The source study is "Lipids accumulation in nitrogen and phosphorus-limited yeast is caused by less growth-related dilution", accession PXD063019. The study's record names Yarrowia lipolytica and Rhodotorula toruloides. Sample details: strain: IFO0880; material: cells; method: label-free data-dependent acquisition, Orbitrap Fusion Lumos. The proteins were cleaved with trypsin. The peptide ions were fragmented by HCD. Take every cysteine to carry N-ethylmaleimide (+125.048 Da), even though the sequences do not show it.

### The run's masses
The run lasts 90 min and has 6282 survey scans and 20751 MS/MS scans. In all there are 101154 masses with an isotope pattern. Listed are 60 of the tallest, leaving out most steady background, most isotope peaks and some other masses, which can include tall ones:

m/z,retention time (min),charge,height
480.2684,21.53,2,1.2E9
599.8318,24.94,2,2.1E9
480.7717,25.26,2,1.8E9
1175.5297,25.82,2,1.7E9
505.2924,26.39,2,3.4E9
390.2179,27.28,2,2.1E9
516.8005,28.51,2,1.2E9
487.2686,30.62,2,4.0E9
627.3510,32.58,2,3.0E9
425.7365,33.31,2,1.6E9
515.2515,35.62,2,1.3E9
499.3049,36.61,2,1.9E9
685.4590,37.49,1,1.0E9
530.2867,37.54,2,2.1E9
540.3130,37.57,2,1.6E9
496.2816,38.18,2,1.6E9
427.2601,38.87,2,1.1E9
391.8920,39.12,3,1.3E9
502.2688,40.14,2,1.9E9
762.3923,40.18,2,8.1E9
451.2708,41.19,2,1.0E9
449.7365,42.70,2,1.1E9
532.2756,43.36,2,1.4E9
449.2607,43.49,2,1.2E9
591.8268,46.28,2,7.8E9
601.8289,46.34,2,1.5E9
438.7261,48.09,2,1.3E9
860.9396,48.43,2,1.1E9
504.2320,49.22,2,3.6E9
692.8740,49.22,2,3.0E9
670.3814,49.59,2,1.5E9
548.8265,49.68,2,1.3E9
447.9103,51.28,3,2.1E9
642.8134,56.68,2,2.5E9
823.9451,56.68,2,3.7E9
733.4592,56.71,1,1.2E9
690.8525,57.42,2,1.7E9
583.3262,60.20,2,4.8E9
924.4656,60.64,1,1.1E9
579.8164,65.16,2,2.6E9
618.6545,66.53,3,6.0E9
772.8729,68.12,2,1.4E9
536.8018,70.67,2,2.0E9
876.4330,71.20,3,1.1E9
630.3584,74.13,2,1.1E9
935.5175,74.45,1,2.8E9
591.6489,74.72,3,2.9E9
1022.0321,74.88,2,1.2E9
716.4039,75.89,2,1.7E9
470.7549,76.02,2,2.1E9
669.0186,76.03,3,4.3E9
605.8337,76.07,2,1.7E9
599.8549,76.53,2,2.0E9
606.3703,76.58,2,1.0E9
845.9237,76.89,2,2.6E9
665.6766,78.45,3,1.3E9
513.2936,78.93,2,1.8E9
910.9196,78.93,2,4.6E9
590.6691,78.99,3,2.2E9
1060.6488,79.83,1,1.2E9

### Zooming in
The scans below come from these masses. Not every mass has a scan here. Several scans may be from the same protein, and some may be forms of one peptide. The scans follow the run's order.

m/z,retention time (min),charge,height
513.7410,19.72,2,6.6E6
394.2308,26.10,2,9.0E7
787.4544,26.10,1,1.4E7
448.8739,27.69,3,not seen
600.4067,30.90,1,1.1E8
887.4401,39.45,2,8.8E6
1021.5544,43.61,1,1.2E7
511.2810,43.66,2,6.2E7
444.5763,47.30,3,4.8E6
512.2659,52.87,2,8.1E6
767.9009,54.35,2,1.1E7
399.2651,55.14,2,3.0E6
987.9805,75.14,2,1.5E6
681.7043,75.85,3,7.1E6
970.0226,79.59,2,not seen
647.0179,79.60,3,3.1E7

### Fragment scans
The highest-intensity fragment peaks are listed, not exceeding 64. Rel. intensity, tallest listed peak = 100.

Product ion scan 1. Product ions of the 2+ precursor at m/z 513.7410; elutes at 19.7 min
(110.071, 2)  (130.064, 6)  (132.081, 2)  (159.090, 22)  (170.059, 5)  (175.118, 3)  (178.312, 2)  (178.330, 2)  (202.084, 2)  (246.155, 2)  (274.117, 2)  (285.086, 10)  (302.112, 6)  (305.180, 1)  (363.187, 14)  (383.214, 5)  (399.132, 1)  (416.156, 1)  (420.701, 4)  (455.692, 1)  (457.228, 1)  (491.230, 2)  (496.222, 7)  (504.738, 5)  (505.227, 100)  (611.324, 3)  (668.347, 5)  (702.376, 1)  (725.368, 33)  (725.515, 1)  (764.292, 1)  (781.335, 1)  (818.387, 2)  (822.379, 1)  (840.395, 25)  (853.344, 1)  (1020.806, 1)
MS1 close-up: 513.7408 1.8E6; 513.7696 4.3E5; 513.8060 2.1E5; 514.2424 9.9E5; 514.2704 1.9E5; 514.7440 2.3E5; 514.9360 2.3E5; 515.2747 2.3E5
Candidate: WDGGVEHAR
Confidence: 99%
Other possibilities: none close
From: BY PROTMAP: gi|647394793|emb|CDR36027.1| RHTO0S01e12574g1_1 [Rhodosporidium toruloides] (FGENESH: predicted gene_2.345, A0A0K3C9X5)
Peak assignments: 110.071 -> imm(H) | 159.090 -> imm(W) | 175.118 -> y1 | 246.155 -> y2 | 274.117 -> a2 | 302.112 -> b2 | 363.187 -> y7^2+ | 383.214 -> y3 | 416.156 -> b4 | 420.701 -> y8^2+ | 504.738 -> precursor-H2O^2+ | 505.227 -> precursor-NH3^2+ | 611.324 -> y5 | 668.347 -> y6 | 725.368 -> y7 | 822.379 -> y8-H2O | 840.395 -> y8

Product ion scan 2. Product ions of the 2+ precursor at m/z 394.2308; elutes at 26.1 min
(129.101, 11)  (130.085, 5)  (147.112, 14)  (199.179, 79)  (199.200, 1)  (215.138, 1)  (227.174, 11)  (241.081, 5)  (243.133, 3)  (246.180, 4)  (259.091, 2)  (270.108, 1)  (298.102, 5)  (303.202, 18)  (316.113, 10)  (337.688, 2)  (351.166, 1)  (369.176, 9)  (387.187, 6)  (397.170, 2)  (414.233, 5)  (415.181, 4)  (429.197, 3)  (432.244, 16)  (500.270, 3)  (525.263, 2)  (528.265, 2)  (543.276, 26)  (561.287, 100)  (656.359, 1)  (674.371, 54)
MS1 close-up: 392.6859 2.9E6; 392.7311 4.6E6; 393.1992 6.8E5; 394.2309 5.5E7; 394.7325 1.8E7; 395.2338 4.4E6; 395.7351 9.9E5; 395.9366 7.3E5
Candidate: LIEEGVK
Confidence: 90%
Other possibilities: none close
Peak assignments: 129.101 -> y1-H2O | 130.085 -> y1-NH3 | 147.112 -> y1 | 199.179 -> a2 | 215.138 -> internal-IE-CO | 227.174 -> b2 | 241.081 -> internal-EE-H2O | 243.133 -> internal-IE | 246.180 -> y2 | 259.091 -> internal-EE | 298.102 -> internal-EEG-H2O | 303.202 -> y3 | 316.113 -> internal-EEG | 337.688 -> y6^2+ | 414.233 -> y4-H2O | 415.181 -> internal-EEGV | 429.197 -> internal-IEEG | 432.244 -> y4 | 543.276 -> y5-H2O | 561.287 -> y5 | 656.359 -> y6-H2O | 674.371 -> y6

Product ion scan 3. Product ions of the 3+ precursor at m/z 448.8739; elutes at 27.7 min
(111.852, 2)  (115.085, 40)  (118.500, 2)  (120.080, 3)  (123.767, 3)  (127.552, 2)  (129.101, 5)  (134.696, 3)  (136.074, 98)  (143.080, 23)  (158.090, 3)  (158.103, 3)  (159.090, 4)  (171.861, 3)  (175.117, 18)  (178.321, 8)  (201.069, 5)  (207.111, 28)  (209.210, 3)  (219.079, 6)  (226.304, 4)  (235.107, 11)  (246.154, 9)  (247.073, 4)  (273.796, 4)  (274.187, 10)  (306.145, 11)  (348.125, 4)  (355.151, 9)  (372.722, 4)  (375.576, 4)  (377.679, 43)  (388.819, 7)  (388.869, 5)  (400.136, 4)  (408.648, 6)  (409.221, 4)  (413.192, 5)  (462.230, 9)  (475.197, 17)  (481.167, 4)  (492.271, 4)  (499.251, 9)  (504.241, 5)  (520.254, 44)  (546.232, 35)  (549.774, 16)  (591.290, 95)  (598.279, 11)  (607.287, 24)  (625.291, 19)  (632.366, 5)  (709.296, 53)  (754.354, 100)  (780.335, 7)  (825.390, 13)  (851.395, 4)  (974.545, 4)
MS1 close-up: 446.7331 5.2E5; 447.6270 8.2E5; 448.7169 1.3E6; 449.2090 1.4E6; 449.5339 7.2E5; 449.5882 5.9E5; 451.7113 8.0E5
Candidate: no peptide assigned

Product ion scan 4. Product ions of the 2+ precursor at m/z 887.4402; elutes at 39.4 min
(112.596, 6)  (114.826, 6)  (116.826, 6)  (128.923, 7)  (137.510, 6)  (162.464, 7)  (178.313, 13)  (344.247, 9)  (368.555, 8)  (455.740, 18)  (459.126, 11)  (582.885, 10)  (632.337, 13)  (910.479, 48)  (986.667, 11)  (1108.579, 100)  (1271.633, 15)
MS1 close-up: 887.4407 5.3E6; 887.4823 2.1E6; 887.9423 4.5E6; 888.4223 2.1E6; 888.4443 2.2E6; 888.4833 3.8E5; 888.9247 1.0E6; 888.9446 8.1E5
Candidate: LSSGASYPTPPASAPGSAR
Confidence: 60%
Other possibilities: anything else (confidence 40%)
From: BY PROTMAP: gi|647394793|emb|CDR36027.1| RHTO0S01e12574g1_1 [Rhodosporidium toruloides] (FGENESH: predicted gene_2.345, A0A0K3C9X5), if the peptide is right
Peak assignments: 455.740 -> y10^2+ | 910.479 -> y10 | 1108.579 -> y12 | 1271.633 -> y13

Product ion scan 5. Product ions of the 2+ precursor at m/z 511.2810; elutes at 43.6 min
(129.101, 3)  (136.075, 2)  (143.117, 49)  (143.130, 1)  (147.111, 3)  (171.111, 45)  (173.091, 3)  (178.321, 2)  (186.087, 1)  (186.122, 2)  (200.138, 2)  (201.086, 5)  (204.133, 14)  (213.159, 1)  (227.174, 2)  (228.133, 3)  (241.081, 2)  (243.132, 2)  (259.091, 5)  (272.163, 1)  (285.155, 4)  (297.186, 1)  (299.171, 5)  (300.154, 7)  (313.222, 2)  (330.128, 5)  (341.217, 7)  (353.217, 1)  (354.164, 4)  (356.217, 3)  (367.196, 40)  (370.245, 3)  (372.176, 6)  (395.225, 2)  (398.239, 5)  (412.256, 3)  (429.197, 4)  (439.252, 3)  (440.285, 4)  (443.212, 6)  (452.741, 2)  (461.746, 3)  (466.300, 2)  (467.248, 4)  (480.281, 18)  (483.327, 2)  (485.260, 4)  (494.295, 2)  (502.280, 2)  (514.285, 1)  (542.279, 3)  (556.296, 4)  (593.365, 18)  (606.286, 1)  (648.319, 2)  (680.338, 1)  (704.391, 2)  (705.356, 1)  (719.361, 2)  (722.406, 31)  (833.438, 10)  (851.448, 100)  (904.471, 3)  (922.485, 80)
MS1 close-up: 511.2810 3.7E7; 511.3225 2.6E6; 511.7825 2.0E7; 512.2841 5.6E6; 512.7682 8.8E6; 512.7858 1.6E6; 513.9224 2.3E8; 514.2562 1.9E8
Candidate: VAEELIYGK
Confidence: 99%
Other possibilities: none close
From: BY PROTMAP: gi|472587738|gb|EMS25234.1| ATP-dependent metalloendopeptidase [Rhodosporidium toruloides NP11] gi|647398798|emb|CDR43032.1| RHTO0S07e06942g1_1 [Rhodosporidium toruloides] (FGENESH: predicted gene_7.218, A0A0K3CH93)
Peak assignments: 129.101 -> y1-H2O | 136.075 -> imm(Y) | 143.117 -> a2 | 147.111 -> y1 | 171.111 -> b2 | 173.091 -> internal-AE-CO | 186.122 -> y2-H2O | 201.086 -> internal-AE | 204.133 -> y2 | 227.174 -> internal-LI | 241.081 -> internal-EE-H2O | 243.132 -> internal-EL | 259.091 -> internal-EE | 272.163 -> a3 | 297.186 -> y5^2+ | 300.154 -> b3 | 330.128 -> internal-AEE | 354.164 -> internal-EEL-H2O | 356.217 -> internal-ELI | 367.196 -> y3 | 372.176 -> internal-EEL | 429.197 -> b4 | 443.212 -> internal-AEEL | 452.741 -> y8-H2O^2+ | 461.746 -> y8^2+ | 480.281 -> y4 | 485.260 -> internal-EELI | 502.280 -> precursor-H2O^2+ | 514.285 -> a5 | 542.279 -> b5 | 593.365 -> y5 | 704.391 -> y6-H2O | 722.406 -> y6 | 833.438 -> y7-H2O | 851.448 -> y7 | 904.471 -> y8-H2O | 922.485 -> y8

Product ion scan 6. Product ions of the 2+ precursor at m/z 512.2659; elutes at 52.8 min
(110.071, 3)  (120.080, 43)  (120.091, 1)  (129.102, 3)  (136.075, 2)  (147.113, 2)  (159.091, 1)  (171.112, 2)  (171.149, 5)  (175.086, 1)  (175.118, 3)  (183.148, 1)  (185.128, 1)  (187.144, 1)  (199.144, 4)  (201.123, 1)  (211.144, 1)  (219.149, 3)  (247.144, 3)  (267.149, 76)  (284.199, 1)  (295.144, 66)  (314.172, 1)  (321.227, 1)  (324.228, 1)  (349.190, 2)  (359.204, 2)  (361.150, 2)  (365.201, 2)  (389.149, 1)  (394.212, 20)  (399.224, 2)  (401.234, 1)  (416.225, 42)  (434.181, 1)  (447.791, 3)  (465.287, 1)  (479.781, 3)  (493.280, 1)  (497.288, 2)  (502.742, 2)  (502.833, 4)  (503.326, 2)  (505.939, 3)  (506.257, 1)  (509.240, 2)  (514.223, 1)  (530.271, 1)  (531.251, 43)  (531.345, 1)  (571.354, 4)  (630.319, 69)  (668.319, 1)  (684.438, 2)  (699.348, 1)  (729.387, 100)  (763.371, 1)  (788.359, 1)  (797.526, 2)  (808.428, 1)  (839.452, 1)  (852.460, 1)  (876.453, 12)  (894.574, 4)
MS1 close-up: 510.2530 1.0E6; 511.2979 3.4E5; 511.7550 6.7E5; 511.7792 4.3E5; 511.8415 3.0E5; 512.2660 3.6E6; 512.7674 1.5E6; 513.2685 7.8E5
Candidate: FFVVDGPSR
Confidence: 99%
Other possibilities: none close
From: BY PROTMAP: gi|647394793|emb|CDR36027.1| RHTO0S01e12574g1_1 [Rhodosporidium toruloides] (FGENESH: predicted gene_2.345, A0A0K3C9X5)
Peak assignments: 120.080 -> imm(F) | 171.149 -> internal-VV-CO | 175.118 -> y1 | 199.144 -> internal-VV | 219.149 -> internal-FV-CO | 247.144 -> internal-FV | 267.149 -> a2 | 295.144 -> b2 | 314.172 -> internal-VVD | 359.204 -> y3 | 365.201 -> y7^2+ | 394.212 -> b3 | 416.225 -> y4 | 465.287 -> a4 | 493.280 -> b4 | 514.223 -> y5-NH3 | 531.251 -> y5 | 630.319 -> y6 | 729.387 -> y7 | 876.453 -> y8

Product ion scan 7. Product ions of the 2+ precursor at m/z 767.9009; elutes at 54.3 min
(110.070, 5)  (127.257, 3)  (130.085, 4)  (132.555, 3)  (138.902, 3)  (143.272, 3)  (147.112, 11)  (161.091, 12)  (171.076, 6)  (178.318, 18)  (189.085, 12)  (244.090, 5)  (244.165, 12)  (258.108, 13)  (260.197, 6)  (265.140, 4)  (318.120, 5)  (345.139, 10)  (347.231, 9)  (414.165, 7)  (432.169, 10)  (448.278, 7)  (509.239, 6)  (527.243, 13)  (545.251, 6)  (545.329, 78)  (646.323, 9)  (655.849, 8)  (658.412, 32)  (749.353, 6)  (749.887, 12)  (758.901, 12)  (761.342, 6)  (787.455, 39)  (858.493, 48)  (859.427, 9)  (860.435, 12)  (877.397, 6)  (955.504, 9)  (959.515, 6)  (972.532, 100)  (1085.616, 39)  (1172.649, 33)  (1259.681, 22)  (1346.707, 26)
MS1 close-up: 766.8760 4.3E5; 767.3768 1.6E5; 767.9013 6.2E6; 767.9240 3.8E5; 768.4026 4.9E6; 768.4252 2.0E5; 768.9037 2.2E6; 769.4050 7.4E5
Candidate: TSSSSLNAELPTSIK
Confidence: 99%
Other possibilities: none close
From: BY PROTMAP: gi|647394793|emb|CDR36027.1| RHTO0S01e12574g1_1 [Rhodosporidium toruloides] (FGENESH: predicted gene_2.345, A0A0K3C9X5)
Peak assignments: 130.085 -> y1-NH3 | 147.112 -> y1 | 161.091 -> a2 | 171.076 -> b2-H2O | 189.085 -> b2 | 258.108 -> b3-H2O | 260.197 -> y2 | 345.139 -> b4-H2O | 347.231 -> y3 | 432.169 -> b5-H2O | 448.278 -> y4 | 545.251 -> b6-H2O | 545.329 -> y5 | 658.412 -> y6 | 758.901 -> precursor-H2O^2+ | 787.455 -> y7 | 858.493 -> y8 | 877.397 -> b9 | 955.504 -> y9-NH3 | 972.532 -> y9 | 1085.616 -> y10 | 1172.649 -> y11 | 1259.681 -> y12 | 1346.707 -> y13

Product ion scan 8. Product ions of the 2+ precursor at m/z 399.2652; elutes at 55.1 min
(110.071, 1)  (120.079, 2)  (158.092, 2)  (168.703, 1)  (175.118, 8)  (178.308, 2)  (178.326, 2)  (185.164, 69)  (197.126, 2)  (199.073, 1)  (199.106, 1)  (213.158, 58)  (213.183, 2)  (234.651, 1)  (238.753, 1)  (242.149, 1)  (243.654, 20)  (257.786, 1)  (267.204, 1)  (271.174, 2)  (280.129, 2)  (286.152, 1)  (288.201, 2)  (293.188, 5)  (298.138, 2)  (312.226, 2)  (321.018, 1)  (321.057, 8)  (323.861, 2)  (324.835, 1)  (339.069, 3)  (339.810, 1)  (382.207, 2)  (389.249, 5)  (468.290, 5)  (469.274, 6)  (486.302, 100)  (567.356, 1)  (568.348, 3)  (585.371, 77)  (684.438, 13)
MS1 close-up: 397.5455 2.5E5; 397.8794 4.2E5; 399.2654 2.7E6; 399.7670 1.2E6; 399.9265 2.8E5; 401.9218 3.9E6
Candidate: LVVPTLR
Confidence: 99%
Other possibilities: none close
From: BY PROTMAP: gi|647394793|emb|CDR36027.1| RHTO0S01e12574g1_1 [Rhodosporidium toruloides] (FGENESH: predicted gene_2.345, A0A0K3C9X5)
Peak assignments: 158.092 -> y1-NH3 | 175.118 -> y1 | 185.164 -> a2 | 197.126 -> internal-VP | 199.106 -> internal-PT | 213.158 -> b2 | 234.651 -> y4-H2O^2+ | 243.654 -> y4^2+ | 271.174 -> y2-NH3 | 288.201 -> y2 | 293.188 -> y5^2+ | 312.226 -> b3 | 389.249 -> y3 | 468.290 -> y4-H2O | 469.274 -> y4-NH3 | 486.302 -> y4 | 567.356 -> y5-H2O | 568.348 -> y5-NH3 | 585.371 -> y5 | 684.438 -> y6

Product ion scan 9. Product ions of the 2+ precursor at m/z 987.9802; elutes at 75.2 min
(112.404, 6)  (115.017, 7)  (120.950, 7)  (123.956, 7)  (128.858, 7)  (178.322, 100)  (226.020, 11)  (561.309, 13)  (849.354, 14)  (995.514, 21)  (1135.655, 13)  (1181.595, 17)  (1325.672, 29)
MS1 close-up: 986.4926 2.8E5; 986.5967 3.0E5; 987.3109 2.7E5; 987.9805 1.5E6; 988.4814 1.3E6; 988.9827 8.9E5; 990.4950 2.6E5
Candidate: IASAGSYGSWSSIFGGASAAK
Confidence: 60%
Other possibilities: anything else (confidence 40%)
From: BY PROTMAP: gi|472587738|gb|EMS25234.1| ATP-dependent metalloendopeptidase [Rhodosporidium toruloides NP11] gi|647398798|emb|CDR43032.1| RHTO0S07e06942g1_1 [Rhodosporidium toruloides] (FGENESH: predicted gene_7.218, A0A0K3CH93), if the peptide is right
Peak assignments: 561.309 -> y7 | 995.514 -> y11 | 1181.595 -> y12 | 1325.672 -> y14

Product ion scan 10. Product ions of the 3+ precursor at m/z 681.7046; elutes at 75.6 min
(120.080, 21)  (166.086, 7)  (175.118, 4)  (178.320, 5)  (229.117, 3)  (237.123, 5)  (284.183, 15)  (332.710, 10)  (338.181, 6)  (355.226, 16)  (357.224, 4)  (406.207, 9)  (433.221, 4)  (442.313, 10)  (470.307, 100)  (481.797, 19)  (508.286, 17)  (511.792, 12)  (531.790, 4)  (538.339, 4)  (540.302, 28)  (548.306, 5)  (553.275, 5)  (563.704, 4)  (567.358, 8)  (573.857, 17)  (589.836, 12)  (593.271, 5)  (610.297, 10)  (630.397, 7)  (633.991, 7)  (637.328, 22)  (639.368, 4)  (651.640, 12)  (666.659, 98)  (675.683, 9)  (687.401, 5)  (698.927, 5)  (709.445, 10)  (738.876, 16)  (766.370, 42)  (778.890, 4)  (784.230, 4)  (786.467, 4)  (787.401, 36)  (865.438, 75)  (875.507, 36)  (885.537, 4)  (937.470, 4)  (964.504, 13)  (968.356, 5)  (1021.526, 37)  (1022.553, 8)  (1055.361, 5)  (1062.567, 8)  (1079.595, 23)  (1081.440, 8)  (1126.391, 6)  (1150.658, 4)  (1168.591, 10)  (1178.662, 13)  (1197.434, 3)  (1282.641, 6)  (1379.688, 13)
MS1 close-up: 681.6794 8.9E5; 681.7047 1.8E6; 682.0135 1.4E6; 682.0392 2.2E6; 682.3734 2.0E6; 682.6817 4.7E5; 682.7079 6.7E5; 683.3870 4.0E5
Candidate: RSLIPPPNFGVVEEGLYR
Confidence: 99%
Other possibilities: none close
From: Putative tyrosine-protein phosphatase OCA1 (AAT19DRAFT_10238, A0A2T0A046)
Peak assignments: 120.080 -> imm(F) | 175.118 -> y1 | 229.117 -> internal-VE | 284.183 -> b5^2+ | 332.710 -> b6^2+ | 338.181 -> y2 | 357.224 -> b3 | 406.207 -> internal-PPPN | 433.221 -> y7^2+ | 442.313 -> a4 | 470.307 -> b4 | 508.286 -> y4 | 511.792 -> b9^2+ | 531.790 -> b10-NH3^2+ | 540.302 -> b10^2+ | 553.275 -> internal-PPPNF | 567.358 -> b5 | 589.836 -> b11^2+ | 610.297 -> internal-PPPNFG | 637.328 -> y5 | 639.368 -> b12^2+ | 738.876 -> y13^2+ | 766.370 -> y6 | 778.890 -> y14-NH3^2+ | 787.401 -> y14^2+ | 865.438 -> y7 | 875.507 -> b8 | 964.504 -> y8 | 1021.526 -> y9 | 1062.567 -> b10-NH3 | 1079.595 -> b10 | 1168.591 -> y10 | 1178.662 -> b11 | 1282.641 -> y11 | 1379.688 -> y12

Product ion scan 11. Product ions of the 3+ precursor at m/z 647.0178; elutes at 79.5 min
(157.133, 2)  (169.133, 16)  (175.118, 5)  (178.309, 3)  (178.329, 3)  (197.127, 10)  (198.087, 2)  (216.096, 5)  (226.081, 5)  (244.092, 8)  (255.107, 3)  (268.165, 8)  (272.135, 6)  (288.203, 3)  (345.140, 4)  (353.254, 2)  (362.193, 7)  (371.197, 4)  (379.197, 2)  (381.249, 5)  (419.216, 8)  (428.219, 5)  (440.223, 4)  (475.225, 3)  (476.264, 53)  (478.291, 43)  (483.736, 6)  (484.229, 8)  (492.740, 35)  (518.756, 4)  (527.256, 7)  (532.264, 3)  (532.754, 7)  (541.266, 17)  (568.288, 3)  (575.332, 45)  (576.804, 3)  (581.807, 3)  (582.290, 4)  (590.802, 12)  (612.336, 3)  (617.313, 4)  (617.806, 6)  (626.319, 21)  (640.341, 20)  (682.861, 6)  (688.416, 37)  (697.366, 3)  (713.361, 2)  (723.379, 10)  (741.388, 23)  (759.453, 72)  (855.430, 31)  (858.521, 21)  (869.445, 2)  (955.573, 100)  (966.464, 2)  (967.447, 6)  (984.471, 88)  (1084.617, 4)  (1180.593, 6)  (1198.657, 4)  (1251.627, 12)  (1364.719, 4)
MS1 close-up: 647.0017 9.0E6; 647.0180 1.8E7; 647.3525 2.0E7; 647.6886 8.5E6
Candidate: DRPASLTNEPVALVGMLR
Confidence: 99%
Other possibilities: none close
From: SURF1-like protein (FGENESH: predicted gene_5.424, A0A0K3CDM5)
Peak assignments: 169.133 -> internal-PV-CO | 175.118 -> y1 | 197.127 -> internal-PV | 198.087 -> internal-TN-H2O | 216.096 -> internal-TN | 226.081 -> internal-NE-H2O | 244.092 -> internal-NE | 255.107 -> b2-NH3 | 268.165 -> internal-PVA | 272.135 -> b2 | 288.203 -> y2 | 345.140 -> internal-TNE | 362.193 -> b7-H2O^2+ | 371.197 -> b7^2+ | 381.249 -> internal-PVAL | 419.216 -> b8-H2O^2+ | 428.219 -> b8^2+ | 440.223 -> b4 | 476.264 -> y4 | 478.291 -> y9^2+ | 483.736 -> b9-H2O^2+ | 484.229 -> b9-NH3^2+ | 492.740 -> b9^2+ | 527.256 -> b5 | 532.264 -> b10-H2O^2+ | 532.754 -> b10-NH3^2+ | 541.266 -> b10^2+ | 575.332 -> y5 | 582.290 -> b11-NH3^2+ | 590.802 -> b11^2+ | 617.313 -> b12-H2O^2+ | 617.806 -> b12-NH3^2+ | 626.319 -> b12^2+ | 640.341 -> b6 | 682.861 -> b13^2+ | 688.416 -> y6 | 723.379 -> b7-H2O | 741.388 -> b7 | 759.453 -> y7 | 855.430 -> b8 | 858.521 -> y8 | 955.573 -> y9 | 966.464 -> b9-H2O | 967.447 -> b9-NH3 | 984.471 -> b9 | 1084.617 -> y10 | 1180.593 -> b11 | 1198.657 -> y11 | 1251.627 -> b12 | 1364.719 -> b13

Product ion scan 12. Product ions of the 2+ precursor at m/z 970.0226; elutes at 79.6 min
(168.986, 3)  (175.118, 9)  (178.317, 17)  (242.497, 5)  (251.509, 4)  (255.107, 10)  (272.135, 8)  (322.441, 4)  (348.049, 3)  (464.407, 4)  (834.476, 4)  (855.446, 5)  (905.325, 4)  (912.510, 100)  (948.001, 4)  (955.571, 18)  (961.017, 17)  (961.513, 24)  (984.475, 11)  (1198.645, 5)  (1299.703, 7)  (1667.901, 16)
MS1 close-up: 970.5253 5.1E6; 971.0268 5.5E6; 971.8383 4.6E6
The same neutral mass as scan 11, at another charge and at about the same time. The peaks in common include that scan's b2, b8, b9, y1, y9 and y11.
Candidate: DRPASLTNEPVALVGMLR
Confidence: 90%
Other possibilities: none close
From: SURF1-like protein (FGENESH: predicted gene_5.424, A0A0K3CDM5)
Peak assignments: 175.118 -> y1 | 255.107 -> b2-NH3 | 272.135 -> b2 | 834.476 -> y16^2+ | 855.446 -> b8 | 912.510 -> y17^2+ | 955.571 -> y9 | 961.017 -> precursor-H2O^2+ | 961.513 -> precursor-NH3^2+ | 984.475 -> b9 | 1198.645 -> y11 | 1299.703 -> y12 | 1667.901 -> y16

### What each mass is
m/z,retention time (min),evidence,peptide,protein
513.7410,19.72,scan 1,WDGGVEHAR,BY PROTMAP: gi|647394793|emb|CDR36027.1| RHTO0S01e12574g1_1 [Rhodosporidium toruloides] (A0A0K3C9X5)
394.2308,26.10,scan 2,LIEEGVK,-
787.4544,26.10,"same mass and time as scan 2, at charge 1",LIEEGVK,-
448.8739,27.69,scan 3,unknown,-
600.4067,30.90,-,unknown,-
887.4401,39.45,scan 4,LSSGASYPTPPASAPGSAR (uncertain),"BY PROTMAP: gi|647394793|emb|CDR36027.1| RHTO0S01e12574g1_1 [Rhodosporidium toruloides] (A0A0K3C9X5), if the peptide is right"
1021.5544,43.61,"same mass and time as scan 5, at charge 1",VAEELIYGK,BY PROTMAP: gi|472587738|gb|EMS25234.1| ATP-dependent metalloendopeptidase [Rhodosporidium toruloides NP11] gi|647398798|emb|CDR43032.1| RHTO0S07e06942g1_1 [Rhodosporidium toruloides] (A0A0K3CH93)
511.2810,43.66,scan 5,VAEELIYGK,BY PROTMAP: gi|472587738|gb|EMS25234.1| ATP-dependent metalloendopeptidase [Rhodosporidium toruloides NP11] gi|647398798|emb|CDR43032.1| RHTO0S07e06942g1_1 [Rhodosporidium toruloides] (A0A0K3CH93)
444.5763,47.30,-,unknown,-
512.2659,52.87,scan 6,FFVVDGPSR,BY PROTMAP: gi|647394793|emb|CDR36027.1| RHTO0S01e12574g1_1 [Rhodosporidium toruloides] (A0A0K3C9X5)
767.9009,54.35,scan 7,TSSSSLNAELPTSIK,BY PROTMAP: gi|647394793|emb|CDR36027.1| RHTO0S01e12574g1_1 [Rhodosporidium toruloides] (A0A0K3C9X5)
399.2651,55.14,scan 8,LVVPTLR,BY PROTMAP: gi|647394793|emb|CDR36027.1| RHTO0S01e12574g1_1 [Rhodosporidium toruloides] (A0A0K3C9X5)
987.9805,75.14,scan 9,IASAGSYGSWSSIFGGASAAK (uncertain),"BY PROTMAP: gi|472587738|gb|EMS25234.1| ATP-dependent metalloendopeptidase [Rhodosporidium toruloides NP11] gi|647398798|emb|CDR43032.1| RHTO0S07e06942g1_1 [Rhodosporidium toruloides] (A0A0K3CH93), if the peptide is right"
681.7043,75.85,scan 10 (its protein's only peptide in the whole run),RSLIPPPNFGVVEEGLYR,Putative tyrosine-protein phosphatase OCA1 (A0A2T0A046) (rests on one peptide)
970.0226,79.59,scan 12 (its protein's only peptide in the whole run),DRPASLTNEPVALVGMLR,SURF1-like protein (A0A0K3CDM5) (rests on one peptide)
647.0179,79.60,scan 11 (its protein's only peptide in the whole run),DRPASLTNEPVALVGMLR,SURF1-like protein (A0A0K3CDM5) (rests on one peptide)

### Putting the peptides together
- Scans 1, 6, 7 and 8: 4 peptides of BY PROTMAP: gi|647394793|emb|CDR36027.1| RHTO0S01e12574g1_1 [Rhodosporidium toruloides] (FGENESH: predicted gene_2.345, A0A0K3C9X5). These scans cover residues 264-278, 456-464, 644-652 and 1035-1041 of its 1321 residues. Scan 4 may belong here too.